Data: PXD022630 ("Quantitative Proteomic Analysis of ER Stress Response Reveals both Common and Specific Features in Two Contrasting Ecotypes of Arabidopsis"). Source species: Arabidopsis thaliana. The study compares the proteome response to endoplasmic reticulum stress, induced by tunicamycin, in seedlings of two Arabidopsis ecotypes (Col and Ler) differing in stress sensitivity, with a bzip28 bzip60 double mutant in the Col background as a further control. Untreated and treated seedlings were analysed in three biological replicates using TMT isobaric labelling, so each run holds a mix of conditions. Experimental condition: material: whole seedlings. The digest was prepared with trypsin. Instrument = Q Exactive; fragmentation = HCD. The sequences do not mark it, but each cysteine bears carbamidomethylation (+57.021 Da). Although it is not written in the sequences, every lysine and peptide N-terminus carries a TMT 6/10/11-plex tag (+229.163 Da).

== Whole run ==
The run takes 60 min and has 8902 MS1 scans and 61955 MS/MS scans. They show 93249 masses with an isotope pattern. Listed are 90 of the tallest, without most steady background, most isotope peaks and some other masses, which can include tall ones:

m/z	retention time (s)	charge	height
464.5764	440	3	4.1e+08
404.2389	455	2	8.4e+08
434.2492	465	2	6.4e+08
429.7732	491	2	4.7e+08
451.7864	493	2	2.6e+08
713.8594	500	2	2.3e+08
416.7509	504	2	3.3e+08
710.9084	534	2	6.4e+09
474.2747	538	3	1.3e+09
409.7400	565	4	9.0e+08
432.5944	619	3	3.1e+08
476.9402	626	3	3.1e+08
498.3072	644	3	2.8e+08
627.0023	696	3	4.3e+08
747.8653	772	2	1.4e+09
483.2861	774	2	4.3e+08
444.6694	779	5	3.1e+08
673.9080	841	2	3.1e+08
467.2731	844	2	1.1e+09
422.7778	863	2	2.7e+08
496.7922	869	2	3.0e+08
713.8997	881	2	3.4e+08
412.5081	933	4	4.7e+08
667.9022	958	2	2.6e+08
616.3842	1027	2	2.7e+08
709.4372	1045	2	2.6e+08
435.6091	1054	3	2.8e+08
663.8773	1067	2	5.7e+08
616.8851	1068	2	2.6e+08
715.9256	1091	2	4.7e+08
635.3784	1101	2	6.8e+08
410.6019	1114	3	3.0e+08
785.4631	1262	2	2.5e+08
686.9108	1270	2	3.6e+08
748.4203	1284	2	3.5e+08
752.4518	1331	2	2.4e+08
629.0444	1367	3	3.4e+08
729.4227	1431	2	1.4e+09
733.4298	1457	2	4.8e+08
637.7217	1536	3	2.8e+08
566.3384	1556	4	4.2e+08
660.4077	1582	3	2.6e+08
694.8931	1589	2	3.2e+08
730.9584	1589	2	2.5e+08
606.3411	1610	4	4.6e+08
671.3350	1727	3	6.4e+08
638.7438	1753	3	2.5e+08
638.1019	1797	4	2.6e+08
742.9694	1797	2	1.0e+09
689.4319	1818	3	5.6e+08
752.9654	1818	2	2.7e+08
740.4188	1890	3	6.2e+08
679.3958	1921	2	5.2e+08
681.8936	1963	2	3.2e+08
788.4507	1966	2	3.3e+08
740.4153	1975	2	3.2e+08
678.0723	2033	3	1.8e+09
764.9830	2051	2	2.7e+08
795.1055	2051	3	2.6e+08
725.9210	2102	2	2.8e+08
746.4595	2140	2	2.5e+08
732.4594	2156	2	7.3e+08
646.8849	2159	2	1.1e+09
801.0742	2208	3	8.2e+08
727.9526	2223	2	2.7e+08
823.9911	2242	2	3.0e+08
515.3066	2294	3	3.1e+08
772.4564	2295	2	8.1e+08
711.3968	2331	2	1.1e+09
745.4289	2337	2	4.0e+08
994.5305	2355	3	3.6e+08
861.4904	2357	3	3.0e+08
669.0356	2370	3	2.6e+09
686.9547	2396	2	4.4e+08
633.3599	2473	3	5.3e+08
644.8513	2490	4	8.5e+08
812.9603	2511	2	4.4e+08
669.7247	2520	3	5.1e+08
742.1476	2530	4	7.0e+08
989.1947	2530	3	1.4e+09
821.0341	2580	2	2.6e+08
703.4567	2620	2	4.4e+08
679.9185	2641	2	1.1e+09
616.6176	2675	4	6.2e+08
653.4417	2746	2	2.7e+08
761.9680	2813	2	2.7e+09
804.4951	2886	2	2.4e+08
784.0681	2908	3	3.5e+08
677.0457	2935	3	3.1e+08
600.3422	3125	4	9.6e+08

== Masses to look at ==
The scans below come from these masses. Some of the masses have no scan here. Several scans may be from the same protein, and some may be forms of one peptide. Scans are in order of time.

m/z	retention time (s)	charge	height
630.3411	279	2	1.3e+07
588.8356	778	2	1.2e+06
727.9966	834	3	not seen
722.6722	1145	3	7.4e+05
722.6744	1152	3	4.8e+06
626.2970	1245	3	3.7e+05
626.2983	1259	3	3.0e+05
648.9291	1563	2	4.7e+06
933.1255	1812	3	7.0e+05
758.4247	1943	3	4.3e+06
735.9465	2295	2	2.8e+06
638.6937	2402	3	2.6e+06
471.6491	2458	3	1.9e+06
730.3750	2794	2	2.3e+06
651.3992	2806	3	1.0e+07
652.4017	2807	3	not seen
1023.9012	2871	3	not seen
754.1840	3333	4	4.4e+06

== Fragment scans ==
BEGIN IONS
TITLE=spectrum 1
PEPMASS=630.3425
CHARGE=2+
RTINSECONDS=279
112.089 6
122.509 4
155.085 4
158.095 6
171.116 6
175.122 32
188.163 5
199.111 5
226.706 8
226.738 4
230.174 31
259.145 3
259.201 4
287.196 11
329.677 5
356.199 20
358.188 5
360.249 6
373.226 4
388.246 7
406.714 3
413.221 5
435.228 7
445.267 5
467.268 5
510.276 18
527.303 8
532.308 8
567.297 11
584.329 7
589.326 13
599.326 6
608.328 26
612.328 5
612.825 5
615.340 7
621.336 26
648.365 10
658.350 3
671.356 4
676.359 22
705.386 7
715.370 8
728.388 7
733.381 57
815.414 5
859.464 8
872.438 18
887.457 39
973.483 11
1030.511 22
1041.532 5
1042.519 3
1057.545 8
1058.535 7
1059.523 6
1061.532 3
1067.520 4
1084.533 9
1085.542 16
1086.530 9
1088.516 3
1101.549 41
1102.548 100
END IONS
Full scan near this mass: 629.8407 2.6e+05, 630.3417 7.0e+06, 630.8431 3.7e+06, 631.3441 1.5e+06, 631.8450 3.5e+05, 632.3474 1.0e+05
Assignments: 175.122 -> y1 +R | 373.226 -> y3 +PT | 527.303 -> y5 +PG | 584.329 -> y6 +G | 671.356 -> y7 +S | 728.388 -> y8 +G | 815.414 -> y9 +S | 872.438 -> y10 +G | 973.483 -> y11 +T | 287.196 -> b1 +G | 388.246 -> b2 +T | 445.267 -> b3 +G | 532.308 -> b4 +S | 589.326 -> b5 +G | 676.359 -> b6 +S | 733.381 -> b7 +G | 887.457 -> b9 +PG | 158.095 -> y1-NH3 | 259.145 -> y2-NH3 | 356.199 -> y3-NH3 | 413.221 -> y4-NH3 | 510.276 -> y5-NH3 | 567.297 -> y6-NH3 | 658.350 -> b6-H2O | 715.370 -> b7-H2O | 259.201 -> a1 | 360.249 -> a2 | 648.365 -> a6 | 705.386 -> a7 | 859.464 -> a9 | 621.336 -> parent-H2O++ | 155.085 -> internal GP | 171.116 -> internal PT-CO | 199.111 -> internal PT | 112.089 -> R-NH3 immonium | 230.174 -> intact tag
Best hit: GTGSGSGPGPTR
Probability correct: 0.99
Alternatives: -

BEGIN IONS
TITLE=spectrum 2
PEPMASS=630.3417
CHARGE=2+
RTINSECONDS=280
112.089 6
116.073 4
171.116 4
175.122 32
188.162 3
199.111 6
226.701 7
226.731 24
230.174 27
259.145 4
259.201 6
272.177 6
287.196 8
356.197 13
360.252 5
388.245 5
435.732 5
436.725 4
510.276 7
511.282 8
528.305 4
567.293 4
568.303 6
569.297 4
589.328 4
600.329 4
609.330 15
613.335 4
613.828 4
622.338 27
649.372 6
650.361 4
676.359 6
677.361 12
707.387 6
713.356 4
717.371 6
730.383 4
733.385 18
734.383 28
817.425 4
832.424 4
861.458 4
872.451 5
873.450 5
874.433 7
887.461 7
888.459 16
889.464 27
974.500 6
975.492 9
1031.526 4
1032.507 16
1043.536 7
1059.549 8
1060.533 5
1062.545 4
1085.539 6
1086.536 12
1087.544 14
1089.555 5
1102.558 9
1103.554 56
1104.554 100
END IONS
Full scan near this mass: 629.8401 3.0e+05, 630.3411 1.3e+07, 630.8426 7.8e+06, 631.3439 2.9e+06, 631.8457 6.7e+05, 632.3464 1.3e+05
Same precursor as scan 1 and at about the same time. The peaks in common include that scan's b1, b2, b5, b6, b7, b9, y1 and y10.
Assignments: 175.122 -> y1 +R | 872.451 -> y10 | 436.725 -> y10++ | 287.196 -> b1 +G | 388.245 -> b2 +T | 589.328 -> b5 +GSG | 676.359 -> b6 +S | 733.385 -> b7 +G | 887.461 -> b9 +PG | 1085.539 -> b11 +PT | 259.145 -> y2-NH3 | 356.197 -> y3-NH3 | 510.276 -> y5-NH3 | 567.293 -> y6-NH3 | 259.201 -> a1 | 360.252 -> a2 | 112.089 -> R-NH3 immonium | 230.174 -> intact tag
Best hit: GTGSGSGPGPTR
Probability correct: 0.99
Alternatives: -

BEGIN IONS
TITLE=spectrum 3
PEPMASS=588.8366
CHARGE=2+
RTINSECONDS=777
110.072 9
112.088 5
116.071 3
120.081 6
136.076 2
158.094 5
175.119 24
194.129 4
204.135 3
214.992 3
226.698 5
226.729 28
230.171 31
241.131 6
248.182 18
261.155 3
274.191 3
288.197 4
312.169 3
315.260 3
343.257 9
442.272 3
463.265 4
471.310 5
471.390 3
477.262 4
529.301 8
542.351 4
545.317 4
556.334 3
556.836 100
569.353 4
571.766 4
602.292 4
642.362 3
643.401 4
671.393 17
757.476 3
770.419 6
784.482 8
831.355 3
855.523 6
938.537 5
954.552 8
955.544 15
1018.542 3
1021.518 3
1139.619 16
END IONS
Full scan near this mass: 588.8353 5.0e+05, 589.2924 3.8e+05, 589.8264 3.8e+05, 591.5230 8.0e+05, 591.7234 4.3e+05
Assignments: 175.119 -> y1 +R | 343.257 -> b1 +L | 471.310 -> b2 +Q | 542.351 -> b3 +A | 671.393 -> b4 +E | 784.482 -> b5 +I | 855.523 -> b6 +A | 158.094 -> y1-NH3 | 442.272 -> y4-CH4SO | 642.362 -> y6-CH4SO | 770.419 -> y7-CH4SO | 315.260 -> a1 | 643.401 -> a4 | 556.836 -> parent-CH4SO++ | 112.088 -> R-NH3 immonium | 230.171 -> intact tag
Best hit: LQAEIAM(ox)R
Probability correct: 0.99
Alternatives: -

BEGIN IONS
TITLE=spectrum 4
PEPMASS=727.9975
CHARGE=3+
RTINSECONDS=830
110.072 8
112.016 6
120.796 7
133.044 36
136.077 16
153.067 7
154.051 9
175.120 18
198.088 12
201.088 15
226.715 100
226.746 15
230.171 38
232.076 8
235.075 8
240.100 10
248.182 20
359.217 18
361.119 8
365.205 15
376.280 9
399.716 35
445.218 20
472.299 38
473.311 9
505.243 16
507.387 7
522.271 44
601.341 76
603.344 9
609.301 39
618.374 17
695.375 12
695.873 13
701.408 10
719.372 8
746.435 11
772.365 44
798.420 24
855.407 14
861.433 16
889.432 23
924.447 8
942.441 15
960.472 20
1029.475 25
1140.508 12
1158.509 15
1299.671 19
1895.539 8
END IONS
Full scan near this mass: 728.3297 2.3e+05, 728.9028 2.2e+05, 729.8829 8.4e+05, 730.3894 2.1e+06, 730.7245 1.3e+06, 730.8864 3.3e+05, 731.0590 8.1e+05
Assignments: 175.120 -> y1 +R | 522.271 -> y4 +PSY | 609.301 -> y5 +S | 772.365 -> y6 +Y | 359.217 -> b1 +E | 472.299 -> b2 +L | 601.341 -> b3 +E | 889.432 -> b5 +QC | 960.472 -> b6 +A | 505.243 -> y4-NH3 | 855.407 -> y7-CH4SO | 942.441 -> y8-CH4SO | 1029.475 -> y9-CH4SO | 1158.509 -> y10-CH4SO | 861.433 -> a5 | 361.119 -> internal CAE | 133.044 -> C(cam) immonium | 136.077 -> Y immonium | 230.171 -> intact tag | 473.311 -> b2 iso1
Best hit: ELEQCAESSM(ox)YSPSYR
Probability correct: 0.99
Alternatives: -

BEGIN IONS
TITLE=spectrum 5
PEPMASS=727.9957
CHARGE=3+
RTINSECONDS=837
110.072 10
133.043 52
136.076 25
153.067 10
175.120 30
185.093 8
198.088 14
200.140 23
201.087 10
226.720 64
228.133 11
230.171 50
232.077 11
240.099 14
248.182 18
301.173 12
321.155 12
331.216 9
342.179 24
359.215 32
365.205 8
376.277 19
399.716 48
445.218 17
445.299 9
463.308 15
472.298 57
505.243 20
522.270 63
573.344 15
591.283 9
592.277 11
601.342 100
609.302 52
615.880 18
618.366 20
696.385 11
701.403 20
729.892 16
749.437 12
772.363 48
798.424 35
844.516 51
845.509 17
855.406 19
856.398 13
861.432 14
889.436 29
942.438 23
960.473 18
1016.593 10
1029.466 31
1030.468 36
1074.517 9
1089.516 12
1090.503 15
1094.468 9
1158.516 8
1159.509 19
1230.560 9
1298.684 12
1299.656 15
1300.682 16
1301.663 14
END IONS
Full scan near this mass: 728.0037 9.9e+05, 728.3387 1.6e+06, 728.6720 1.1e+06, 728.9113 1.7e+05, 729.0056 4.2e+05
Same precursor as scan 4 and at about the same time. Recurring here: that scan's b2, b3, b5, b6, y1, y4, y5 and y6.
Assignments: 175.120 -> y1 +R | 522.270 -> y4 +PSY | 609.302 -> y5 +S | 772.363 -> y6 +Y | 359.215 -> b1 +E | 472.298 -> b2 +L | 601.342 -> b3 +E | 889.436 -> b5 +QC | 960.473 -> b6 +A | 1089.516 -> b7 +E | 321.155 -> y2-NH3 | 505.243 -> y4-NH3 | 592.277 -> y5-NH3 | 855.406 -> y7-CH4SO | 942.438 -> y8-CH4SO | 1029.466 -> y9-CH4SO | 1158.516 -> y10-CH4SO | 331.216 -> a1 | 573.344 -> a3 | 861.432 -> a5 | 185.093 -> internal SP | 201.087 -> internal AE | 232.077 -> internal CA | 133.043 -> C(cam) immonium | 136.076 -> Y immonium | 230.171 -> intact tag | 856.398 -> y7-CH4SO iso1 | 1030.468 -> y9-CH4SO iso1 | 1090.503 -> b7 iso1
Best hit: ELEQCAESSM(ox)YSPSYR
Probability correct: 0.99
Alternatives: -

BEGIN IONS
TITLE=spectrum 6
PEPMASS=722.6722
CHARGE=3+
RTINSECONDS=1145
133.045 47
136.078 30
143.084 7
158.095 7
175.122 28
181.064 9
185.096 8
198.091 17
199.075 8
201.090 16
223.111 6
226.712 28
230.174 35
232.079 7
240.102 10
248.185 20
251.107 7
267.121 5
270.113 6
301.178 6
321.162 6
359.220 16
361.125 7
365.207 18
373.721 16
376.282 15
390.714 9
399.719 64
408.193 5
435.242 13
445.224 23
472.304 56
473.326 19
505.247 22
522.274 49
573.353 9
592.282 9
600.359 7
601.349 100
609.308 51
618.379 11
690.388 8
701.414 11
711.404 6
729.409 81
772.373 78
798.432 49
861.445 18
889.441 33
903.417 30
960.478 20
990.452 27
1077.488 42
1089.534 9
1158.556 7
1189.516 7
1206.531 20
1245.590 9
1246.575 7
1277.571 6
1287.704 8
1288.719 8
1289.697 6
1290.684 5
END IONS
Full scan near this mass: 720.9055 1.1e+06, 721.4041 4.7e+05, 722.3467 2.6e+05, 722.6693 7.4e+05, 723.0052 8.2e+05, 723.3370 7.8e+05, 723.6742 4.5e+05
Compared with scan 5, this peptide measures about 15.97 Da lighter. The peaks in common include scan 5's b3, b5, b6, b7, y1, y4, y5 and y6.
Assignments: 175.122 -> y1 +R | 522.274 -> y4 +PSY | 609.308 -> y5 +S | 772.373 -> y6 +Y | 903.417 -> y7 +M | 990.452 -> y8 +S | 1077.488 -> y9 +S | 1206.531 -> y10 +E | 1277.571 -> y11 +A | 359.220 -> b1 +E | 472.304 -> b2 +L | 601.349 -> b3 +E | 729.409 -> b4 +Q | 889.441 -> b5 +C | 960.478 -> b6 +A | 1089.534 -> b7 +E | 158.095 -> y1-NH3 | 321.162 -> y2-NH3 | 408.193 -> y3-NH3 | 505.247 -> y4-NH3 | 592.282 -> y5-NH3 | 711.404 -> b4-H2O | 1158.556 -> b8-H2O | 1245.590 -> b9-H2O | 1246.575 -> b9-NH3 | 573.353 -> a3 | 701.414 -> a4 | 861.445 -> a5 | 185.096 -> internal SP | 201.090 -> internal AE | 223.111 -> internal YS-CO | 232.079 -> internal CA | 251.107 -> internal YS | 361.125 -> internal CAE | 133.045 -> C(cam) immonium | 136.078 -> Y immonium | 230.174 -> intact tag
Best hit: ELEQCAESSMYSPSYR
Probability correct: 0.99
Alternatives: -

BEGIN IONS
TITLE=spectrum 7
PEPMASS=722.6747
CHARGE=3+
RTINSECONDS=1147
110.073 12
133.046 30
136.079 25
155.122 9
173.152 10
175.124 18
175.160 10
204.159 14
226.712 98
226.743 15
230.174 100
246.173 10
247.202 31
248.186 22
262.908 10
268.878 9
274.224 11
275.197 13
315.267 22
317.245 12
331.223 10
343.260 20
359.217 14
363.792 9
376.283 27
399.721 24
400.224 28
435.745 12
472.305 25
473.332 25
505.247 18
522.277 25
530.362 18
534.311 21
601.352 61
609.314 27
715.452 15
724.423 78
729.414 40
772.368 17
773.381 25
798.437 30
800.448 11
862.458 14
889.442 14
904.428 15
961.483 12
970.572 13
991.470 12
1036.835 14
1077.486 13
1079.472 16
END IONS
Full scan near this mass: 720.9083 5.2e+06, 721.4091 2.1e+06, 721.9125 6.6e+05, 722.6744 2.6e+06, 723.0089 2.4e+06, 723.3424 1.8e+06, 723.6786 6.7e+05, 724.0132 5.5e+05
The same precursor as scan 6 and at about the same time. Recurring here: that scan's b3, b4, b5, y1, y4, y5, y6 and y9.
Assignments: 175.124 -> y1 +R | 522.277 -> y4 +PSY | 609.314 -> y5 +S | 772.368 -> y6 +Y | 1077.486 -> y9 +SSM | 359.217 -> b1 +E | 472.305 -> b2 +L | 601.352 -> b3 +E | 729.414 -> b4 +Q | 889.442 -> b5 +C | 505.247 -> y4-NH3 | 331.223 -> a1 | 133.046 -> C(cam) immonium | 136.079 -> Y immonium | 230.174 -> intact tag
Best hit: ELEQCAESSMYSPSYR
Probability correct: 0.99
Alternatives: -

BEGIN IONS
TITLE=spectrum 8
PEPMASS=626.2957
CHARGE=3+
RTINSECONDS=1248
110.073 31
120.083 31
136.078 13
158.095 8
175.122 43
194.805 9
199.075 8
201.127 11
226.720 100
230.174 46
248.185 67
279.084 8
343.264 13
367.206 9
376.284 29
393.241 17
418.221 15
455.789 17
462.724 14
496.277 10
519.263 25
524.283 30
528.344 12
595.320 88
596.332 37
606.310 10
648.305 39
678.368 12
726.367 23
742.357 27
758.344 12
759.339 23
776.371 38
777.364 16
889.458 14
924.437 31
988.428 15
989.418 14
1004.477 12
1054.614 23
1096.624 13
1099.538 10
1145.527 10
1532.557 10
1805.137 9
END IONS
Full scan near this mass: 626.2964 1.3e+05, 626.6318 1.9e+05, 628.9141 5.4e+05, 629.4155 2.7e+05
Assignments: 175.122 -> y1 +R | 418.221 -> y3 +NE | 519.263 -> y4 +T | 648.305 -> y5 +E | 776.371 -> y6 +Q | 889.458 -> y7 +L | 1004.477 -> y8 +D | 393.241 -> b1 +Y | 524.283 -> b2 +M | 595.320 -> b3 +A | 726.367 -> b4 +M | 988.428 -> b6 +M(ox)D | 158.095 -> y1-NH3 | 758.344 -> y6-H2O | 759.339 -> y6-NH3 | 924.437 -> b6-CH4SO | 279.084 -> internal MM(ox) | 136.078 -> Y immonium | 230.174 -> intact tag | 596.332 -> b3 iso1 | 777.364 -> y6 iso1 | 989.418 -> b6 iso1
Best hit: YMAMM(ox)DLQETNER
Probability correct: 0.55
Alternatives: YMAM(ox)MDLQETNER 0.45

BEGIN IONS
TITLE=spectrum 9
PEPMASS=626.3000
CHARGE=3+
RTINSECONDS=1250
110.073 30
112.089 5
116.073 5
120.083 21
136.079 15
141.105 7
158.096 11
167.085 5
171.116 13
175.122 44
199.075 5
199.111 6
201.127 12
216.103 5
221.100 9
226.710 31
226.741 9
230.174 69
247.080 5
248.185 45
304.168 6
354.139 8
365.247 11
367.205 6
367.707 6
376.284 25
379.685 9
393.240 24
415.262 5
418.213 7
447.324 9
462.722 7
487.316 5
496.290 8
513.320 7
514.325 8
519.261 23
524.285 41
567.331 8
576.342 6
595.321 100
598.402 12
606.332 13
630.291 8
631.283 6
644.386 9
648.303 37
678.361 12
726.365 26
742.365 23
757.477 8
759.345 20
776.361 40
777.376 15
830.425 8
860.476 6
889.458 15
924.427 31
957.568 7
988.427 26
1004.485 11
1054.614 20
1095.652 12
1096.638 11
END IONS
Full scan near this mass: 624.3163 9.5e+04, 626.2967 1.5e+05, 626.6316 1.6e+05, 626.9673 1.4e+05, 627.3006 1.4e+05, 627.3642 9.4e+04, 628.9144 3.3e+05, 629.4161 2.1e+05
Assignments: 175.122 -> y1 +R | 304.168 -> y2 +E | 418.213 -> y3 +N | 519.261 -> y4 +T | 648.303 -> y5 +E | 776.361 -> y6 +Q | 889.458 -> y7 +L | 1004.485 -> y8 +D | 393.240 -> b1 +Y | 524.285 -> b2 +M | 595.321 -> b3 +A | 726.365 -> b4 +M | 988.427 -> b6 +M(ox)D | 158.096 -> y1-NH3 | 630.291 -> y5-H2O | 631.283 -> y5-NH3 | 759.345 -> y6-NH3 | 379.685 -> y6-H2O++ | 924.427 -> b6-CH4SO | 365.247 -> a1 | 496.290 -> a2 | 567.331 -> a3 | 216.103 -> internal TN | 112.089 -> R-NH3 immonium | 136.079 -> Y immonium | 230.174 -> intact tag | 777.376 -> y6 iso1
Best hit: YMAMM(ox)DLQETNER
Probability correct: 0.65
Alternatives: YMAM(ox)MDLQETNER 0.35

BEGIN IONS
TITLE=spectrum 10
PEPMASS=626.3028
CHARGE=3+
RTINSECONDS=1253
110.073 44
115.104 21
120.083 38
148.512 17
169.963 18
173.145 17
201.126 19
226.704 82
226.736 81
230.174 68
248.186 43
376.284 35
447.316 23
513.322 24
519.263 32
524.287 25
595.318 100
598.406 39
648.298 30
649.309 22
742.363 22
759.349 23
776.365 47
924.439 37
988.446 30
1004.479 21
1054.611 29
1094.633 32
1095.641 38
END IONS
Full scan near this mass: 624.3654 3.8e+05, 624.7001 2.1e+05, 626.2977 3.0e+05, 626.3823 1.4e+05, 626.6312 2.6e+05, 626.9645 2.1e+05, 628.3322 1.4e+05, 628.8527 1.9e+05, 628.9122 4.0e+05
Assignments: 519.263 -> y4 | 648.298 -> y5 +E | 776.365 -> y6 +Q | 1004.479 -> y8 +DL | 524.287 -> b2 +YM | 595.318 -> b3 +A | 742.363 -> b4 +M(ox) | 988.446 -> b6 +MD | 759.349 -> y6-NH3 | 924.439 -> b6-CH4SO | 230.174 -> intact tag | 649.309 -> y5 iso1
Best hit: YMAM(ox)MDLQETNER
Probability correct: 0.90
Alternatives: YMAMM(ox)DLQETNER 0.05

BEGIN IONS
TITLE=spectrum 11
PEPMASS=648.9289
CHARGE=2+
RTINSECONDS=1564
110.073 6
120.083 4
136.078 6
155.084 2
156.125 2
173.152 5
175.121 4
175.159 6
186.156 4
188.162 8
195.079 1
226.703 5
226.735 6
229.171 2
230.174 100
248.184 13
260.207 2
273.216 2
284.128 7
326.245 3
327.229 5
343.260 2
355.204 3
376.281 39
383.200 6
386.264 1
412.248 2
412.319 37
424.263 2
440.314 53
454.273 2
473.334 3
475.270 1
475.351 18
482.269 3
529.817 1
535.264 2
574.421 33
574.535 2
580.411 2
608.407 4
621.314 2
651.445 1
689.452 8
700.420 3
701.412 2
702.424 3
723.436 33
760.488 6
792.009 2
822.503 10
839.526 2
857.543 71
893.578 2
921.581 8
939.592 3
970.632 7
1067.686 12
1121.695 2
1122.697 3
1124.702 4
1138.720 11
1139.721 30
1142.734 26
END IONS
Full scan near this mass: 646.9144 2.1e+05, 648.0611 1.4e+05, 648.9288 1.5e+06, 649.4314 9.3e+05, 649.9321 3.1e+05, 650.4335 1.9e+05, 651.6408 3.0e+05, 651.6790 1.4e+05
Assignments: 376.281 -> y1 +K | 475.351 -> y2 +V | 574.421 -> y3 +V | 689.452 -> y4 +D | 760.488 -> y5 +A | 857.543 -> y6 +P | 970.632 -> y7 +L | 327.229 -> b1 +P | 440.314 -> b2 +L | 608.407 -> b4 +PA | 723.436 -> b5 +D | 822.503 -> b6 +V | 921.581 -> b7 +V | 839.526 -> y6-H2O | 412.319 -> a2 | 580.411 -> a4 | 893.578 -> a7 | 284.128 -> internal PAD | 383.200 -> internal PADV | 482.269 -> internal PADVV | 230.174 -> intact tag
Best hit: PLPADVVK
Probability correct: 0.99
Alternatives: -

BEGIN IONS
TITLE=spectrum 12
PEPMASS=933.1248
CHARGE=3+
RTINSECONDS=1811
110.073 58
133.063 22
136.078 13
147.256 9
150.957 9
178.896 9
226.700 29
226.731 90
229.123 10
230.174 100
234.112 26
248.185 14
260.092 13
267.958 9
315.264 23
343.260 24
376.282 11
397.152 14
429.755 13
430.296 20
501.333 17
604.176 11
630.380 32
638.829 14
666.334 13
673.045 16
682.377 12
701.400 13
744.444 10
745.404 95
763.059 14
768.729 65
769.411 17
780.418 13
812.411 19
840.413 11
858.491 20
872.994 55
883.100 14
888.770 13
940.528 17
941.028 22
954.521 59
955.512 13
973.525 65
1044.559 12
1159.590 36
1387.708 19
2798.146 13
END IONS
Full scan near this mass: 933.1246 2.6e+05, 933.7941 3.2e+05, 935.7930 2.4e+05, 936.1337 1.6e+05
Assignments: 133.063 -> y1 +N | 234.112 -> y2 +T | 343.260 -> b1 +I | 430.296 -> b2 +S | 501.333 -> b3 +A | 630.380 -> b4 +E | 745.404 -> b5 +D | 858.491 -> b6 +L | 973.525 -> b7 +D | 1044.559 -> b8 +A | 1159.590 -> b9 +D | 1387.708 -> b11 +LD | 872.994 -> b12++ +K | 954.521 -> b13++ +Y | 955.512 -> b7-H2O | 315.264 -> a1 | 229.123 -> internal DL | 260.092 -> internal SGD | 397.152 -> internal HSGD | 110.073 -> H immonium | 136.078 -> Y immonium | 230.174 -> intact tag
Best hit: ISAEDLDADLDKYHSGDMETN
Probability correct: 0.99
Alternatives: -

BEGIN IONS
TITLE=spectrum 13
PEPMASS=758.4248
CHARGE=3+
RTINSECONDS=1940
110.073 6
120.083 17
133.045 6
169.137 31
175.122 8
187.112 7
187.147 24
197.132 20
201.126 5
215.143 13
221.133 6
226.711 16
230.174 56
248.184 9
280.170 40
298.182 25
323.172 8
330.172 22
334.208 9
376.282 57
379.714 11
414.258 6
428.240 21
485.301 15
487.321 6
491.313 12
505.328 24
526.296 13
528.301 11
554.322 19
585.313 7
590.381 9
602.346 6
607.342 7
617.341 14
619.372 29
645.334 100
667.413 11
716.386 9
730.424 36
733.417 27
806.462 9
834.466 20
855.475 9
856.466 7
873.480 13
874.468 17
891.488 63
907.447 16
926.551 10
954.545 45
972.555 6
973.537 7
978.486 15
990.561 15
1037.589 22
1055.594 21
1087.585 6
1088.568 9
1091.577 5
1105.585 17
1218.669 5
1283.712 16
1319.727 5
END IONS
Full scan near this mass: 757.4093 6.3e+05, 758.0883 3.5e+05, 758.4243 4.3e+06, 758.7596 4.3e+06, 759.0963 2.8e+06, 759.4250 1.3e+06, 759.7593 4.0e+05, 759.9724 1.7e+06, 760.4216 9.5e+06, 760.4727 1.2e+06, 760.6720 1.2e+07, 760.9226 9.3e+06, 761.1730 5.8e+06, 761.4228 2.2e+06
Assignments: 376.282 -> y1 +K | 505.328 -> y2 +E | 619.372 -> y3 +N | 733.417 -> y4 +N | 834.466 -> y5 +T | 891.488 -> y6 +G | 990.561 -> y7 +V | 1105.585 -> y8 +D | 1218.669 -> y9 +I | 1319.727 -> y10 +T | 414.258 -> b2 +PS | 485.301 -> b3 +A | 645.334 -> b4 +C | 855.475 -> b6 +LP | 954.545 -> b7 +V | 1055.594 -> b8 +T | 1283.712 -> b10 +ID | 487.321 -> y2-H2O | 602.346 -> y3-NH3 | 716.386 -> y4-NH3 | 873.480 -> y6-H2O | 874.468 -> y6-NH3 | 972.555 -> y7-H2O | 973.537 -> y7-NH3 | 1087.585 -> y8-H2O | 1088.568 -> y8-NH3 | 806.462 -> y13-NH3++ | 1037.589 -> b8-H2O | 617.341 -> a4 | 926.551 -> a7 | 169.137 -> internal PV-CO | 187.147 -> internal TI-CO | 197.132 -> internal PV | 201.126 -> internal VT | 215.143 -> internal TI | 280.170 -> internal PVT-H2O | 298.182 -> internal PVT | 330.172 -> internal TID | 526.296 -> internal PVTID | 133.045 -> C(cam) immonium | 230.174 -> intact tag | 856.466 -> b6 iso1
Best hit: PSACLPVTIDVGTNNEK
Probability correct: 0.99
Alternatives: -

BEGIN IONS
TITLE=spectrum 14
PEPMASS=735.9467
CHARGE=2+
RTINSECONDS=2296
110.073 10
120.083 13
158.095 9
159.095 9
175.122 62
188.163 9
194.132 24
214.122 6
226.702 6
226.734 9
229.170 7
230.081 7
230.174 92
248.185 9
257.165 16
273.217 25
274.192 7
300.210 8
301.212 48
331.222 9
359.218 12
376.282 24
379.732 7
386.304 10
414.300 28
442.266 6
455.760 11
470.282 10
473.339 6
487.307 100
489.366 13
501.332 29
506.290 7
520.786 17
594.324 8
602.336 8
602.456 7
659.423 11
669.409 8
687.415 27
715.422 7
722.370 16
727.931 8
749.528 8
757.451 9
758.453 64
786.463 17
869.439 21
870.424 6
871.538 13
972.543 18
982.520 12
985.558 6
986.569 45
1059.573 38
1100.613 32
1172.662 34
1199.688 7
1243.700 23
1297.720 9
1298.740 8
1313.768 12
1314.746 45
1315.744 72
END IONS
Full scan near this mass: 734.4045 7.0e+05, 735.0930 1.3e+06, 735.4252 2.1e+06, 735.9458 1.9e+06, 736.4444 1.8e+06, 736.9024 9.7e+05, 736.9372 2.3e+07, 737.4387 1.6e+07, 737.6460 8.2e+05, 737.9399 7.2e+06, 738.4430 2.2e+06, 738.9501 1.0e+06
Assignments: 376.282 -> y1 +K | 489.366 -> y2 +L | 602.456 -> y3 +I | 749.528 -> y4 +F | 359.218 -> b1 +E | 506.290 -> b2 +F | 722.370 -> b4 +SE | 869.439 -> b5 +F | 982.520 -> b6 +I | 331.222 -> a1 | 120.083 -> F immonium | 230.174 -> intact tag
Best hit: EFSEFILK
Probability correct: 0.90
Alternatives: -
Likely interfering peptide: ALSWAIDNVVR [z=2] - 175.122 -> y1 | 274.192 -> y2 | 414.300 -> b2 | 487.307 -> y4 | 501.332 -> b3 | 602.336 -> y5 | 687.415 -> b4 | 715.422 -> y6 | 758.453 -> b5 | 786.463 -> y7 | 871.538 -> b6 | 972.543 -> y8 | 986.569 -> b7 | 1059.573 -> y9 | 1100.613 -> b8 | 1172.662 -> y10 | 1199.688 -> b9 | 1298.740 -> b10

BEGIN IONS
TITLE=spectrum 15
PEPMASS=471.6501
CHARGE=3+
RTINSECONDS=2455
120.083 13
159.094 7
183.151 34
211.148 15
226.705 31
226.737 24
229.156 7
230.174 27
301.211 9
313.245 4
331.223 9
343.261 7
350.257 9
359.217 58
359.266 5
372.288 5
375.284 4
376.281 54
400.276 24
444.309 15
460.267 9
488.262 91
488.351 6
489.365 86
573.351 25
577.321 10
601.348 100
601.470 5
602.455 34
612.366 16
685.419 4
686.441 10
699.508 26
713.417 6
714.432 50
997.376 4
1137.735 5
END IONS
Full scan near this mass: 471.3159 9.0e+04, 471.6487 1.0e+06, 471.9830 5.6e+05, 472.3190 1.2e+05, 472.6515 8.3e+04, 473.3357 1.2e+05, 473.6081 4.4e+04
Assignments: 376.281 -> y1 +K | 489.365 -> y2 +L | 602.455 -> y3 +L | 699.508 -> y4 +P | 350.257 -> y4++ | 359.217 -> b1 +E | 488.262 -> b2 +E | 601.348 -> b3 +L | 714.432 -> b4 +L | 331.223 -> a1 | 460.267 -> a2 | 573.351 -> a3 | 686.441 -> a4 | 183.151 -> internal LP-CO | 211.148 -> internal LP | 230.174 -> intact tag
Best hit: EELLPLLK
Probability correct: 0.50
Alternatives: EELLPILK 0.50

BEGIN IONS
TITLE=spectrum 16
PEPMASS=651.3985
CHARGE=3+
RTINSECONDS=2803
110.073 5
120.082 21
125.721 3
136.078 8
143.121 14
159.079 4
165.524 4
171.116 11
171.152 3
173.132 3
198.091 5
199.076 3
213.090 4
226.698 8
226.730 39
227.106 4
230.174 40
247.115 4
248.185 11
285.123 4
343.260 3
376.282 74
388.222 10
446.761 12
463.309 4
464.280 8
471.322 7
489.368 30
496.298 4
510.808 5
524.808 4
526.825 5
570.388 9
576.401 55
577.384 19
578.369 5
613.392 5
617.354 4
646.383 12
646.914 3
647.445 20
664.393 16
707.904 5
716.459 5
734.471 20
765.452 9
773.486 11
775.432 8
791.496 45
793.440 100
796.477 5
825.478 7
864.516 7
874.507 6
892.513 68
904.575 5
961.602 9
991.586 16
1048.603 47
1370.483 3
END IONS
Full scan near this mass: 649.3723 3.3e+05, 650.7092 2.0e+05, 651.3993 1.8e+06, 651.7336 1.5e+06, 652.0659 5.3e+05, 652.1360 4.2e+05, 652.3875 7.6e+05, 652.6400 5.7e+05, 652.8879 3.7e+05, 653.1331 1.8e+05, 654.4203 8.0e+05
Assignments: 376.282 -> y1 +K | 489.368 -> y2 +I | 576.401 -> y3 +S | 647.445 -> y4 +A | 734.471 -> y5 +S | 791.496 -> y6 +G | 904.575 -> y7 +I | 961.602 -> y8 +G | 464.280 -> b2 +SF | 664.393 -> b4 +LS | 793.440 -> b5 +E | 892.513 -> b6 +V | 991.586 -> b7 +V | 1048.603 -> b8 +G | 716.459 -> y5-H2O | 773.486 -> y6-H2O | 646.383 -> b4-H2O | 775.432 -> b5-H2O | 874.507 -> b6-H2O | 765.452 -> a5 | 864.516 -> a6 | 143.121 -> internal GI-CO | 159.079 -> internal SA | 171.116 -> internal GI | 120.082 -> F immonium | 230.174 -> intact tag
Best hit: SFLSEVVGIGSASIK
Probability correct: 0.99
Alternatives: -

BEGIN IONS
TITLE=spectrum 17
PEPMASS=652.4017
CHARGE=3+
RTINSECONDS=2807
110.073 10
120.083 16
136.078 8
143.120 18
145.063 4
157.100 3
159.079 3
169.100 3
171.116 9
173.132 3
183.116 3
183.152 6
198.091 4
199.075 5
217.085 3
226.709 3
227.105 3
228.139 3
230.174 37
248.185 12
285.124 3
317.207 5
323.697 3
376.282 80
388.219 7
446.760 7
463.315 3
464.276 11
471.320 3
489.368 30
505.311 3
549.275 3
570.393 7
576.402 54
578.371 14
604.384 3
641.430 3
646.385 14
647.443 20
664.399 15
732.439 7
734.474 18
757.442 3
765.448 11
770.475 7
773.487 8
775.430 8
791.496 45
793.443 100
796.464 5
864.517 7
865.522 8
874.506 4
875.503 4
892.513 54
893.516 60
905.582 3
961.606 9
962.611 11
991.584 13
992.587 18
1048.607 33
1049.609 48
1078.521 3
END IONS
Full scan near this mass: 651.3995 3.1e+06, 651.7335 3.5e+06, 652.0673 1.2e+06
Assignments: 376.282 -> y1 +K | 489.368 -> y2 +I | 576.402 -> y3 +S | 647.443 -> y4 +A | 734.474 -> y5 +S | 791.496 -> y6 +G | 961.606 -> y8 +GI | 317.207 -> b1 +S | 464.276 -> b2 +F | 664.399 -> b4 +LS | 793.443 -> b5 +E | 892.513 -> b6 +V | 991.584 -> b7 +V | 1048.607 -> b8 +G | 773.487 -> y6-H2O | 646.385 -> b4-H2O | 775.430 -> b5-H2O | 874.506 -> b6-H2O | 765.448 -> a5 | 864.517 -> a6 | 143.120 -> internal GI-CO | 145.063 -> internal GS | 157.100 -> internal VG | 159.079 -> internal SA | 171.116 -> internal GI | 199.075 -> internal SE-H2O | 217.085 -> internal SE | 228.139 -> internal GIG | 120.083 -> F immonium | 230.174 -> intact tag | 865.522 -> a6 iso1 | 875.503 -> b6-H2O iso1 | 893.516 -> b6 iso1 | 962.611 -> y8 iso1 | 992.587 -> b7 iso1 | 1049.609 -> b8 iso1
Best hit: SFLSEVVGIGSASIK picked at isotope +3
Probability correct: 0.99
Alternatives: -

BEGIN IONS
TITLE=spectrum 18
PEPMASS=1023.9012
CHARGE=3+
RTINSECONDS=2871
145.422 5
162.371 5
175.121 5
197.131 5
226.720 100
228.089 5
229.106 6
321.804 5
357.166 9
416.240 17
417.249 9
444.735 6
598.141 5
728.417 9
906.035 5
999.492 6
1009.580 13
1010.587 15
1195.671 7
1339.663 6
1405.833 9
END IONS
Assignments: 175.121 -> y1 +R | 417.249 -> y3 +EL | 728.417 -> y6 +PVD | 1009.580 -> y9 +PAI | 1195.671 -> y11 +SV | 1405.833 -> y13 +PI | 416.240 -> b2 +AD | 999.492 -> b7 | 357.166 -> internal PMQ | 1010.587 -> y9 iso1
Best hit: ADPPM(ox)NQPVIPMQPISVPAIPVDELR
Probability correct: 0.85
Alternatives: -

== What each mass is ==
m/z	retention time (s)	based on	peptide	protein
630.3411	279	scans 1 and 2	GTGSGSGPGPTR	ALY1
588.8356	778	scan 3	LQAEIAM(ox)R	GLYK
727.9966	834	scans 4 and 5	ELEQCAESSM(ox)YSPSYR	NADP-ME4
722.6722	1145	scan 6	ELEQCAESSMYSPSYR	NADP-ME4
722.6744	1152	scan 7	ELEQCAESSMYSPSYR	NADP-ME4
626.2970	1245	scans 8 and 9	YMAMM(ox)DLQETNER (site uncertain)	NADP-ME4
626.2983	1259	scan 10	YMAM(ox)MDLQETNER (site uncertain)	NADP-ME4
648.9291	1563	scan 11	PLPADVVK	GLYK
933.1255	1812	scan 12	ISAEDLDADLDKYHSGDMETN	ALY1
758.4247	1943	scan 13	PSACLPVTIDVGTNNEK	NADP-ME4 (or a close relative)
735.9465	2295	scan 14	EFSEFILK	MTV1
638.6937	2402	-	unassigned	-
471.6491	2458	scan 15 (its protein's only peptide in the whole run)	EELLPLLK (I or L uncertain)	PAP17 (or a close relative) (rests on one peptide)
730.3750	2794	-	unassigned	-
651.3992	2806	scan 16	SFLSEVVGIGSASIK	MTV1
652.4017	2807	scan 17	SFLSEVVGIGSASIK picked at isotope +3	MTV1
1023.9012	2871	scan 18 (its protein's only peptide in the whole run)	ADPPM(ox)NQPVIPMQPISVPAIPVDELR	non-specific serine/threonine protein kinase (A0A384KW53) (rests on one peptide)
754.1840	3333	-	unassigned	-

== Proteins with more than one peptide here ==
- Scans 1, 2 and 12: 2 peptides of THO complex subunit 4A (ALY1, Q8L773). These scans cover residues 28-39 and 224-244 of its 244 residues.
- Scans 3 and 11: 2 peptides of D-glycerate 3-kinase, chloroplastic (GLYK, Q944I4). These scans cover residues 341-348 and 391-398 of its 456 residues.
- Scans 4, 5, 6, 7, 8, 9, 10 and 13: 3 peptides of NADP-dependent malic enzyme 4, chloroplastic (NADP-ME4, Q9CA83). These scans cover residues 164-176, 277-293 and 628-643 of its 646 residues. 1 of the peptides could also come from a close relative.
- Scans 14, 16 and 17: 2 peptides of Protein MODIFIED TRANSPORT TO THE VACUOLE 1 (MTV1, Q9C5H4). These scans cover residues 50-57 and 165-179 of its 690 residues.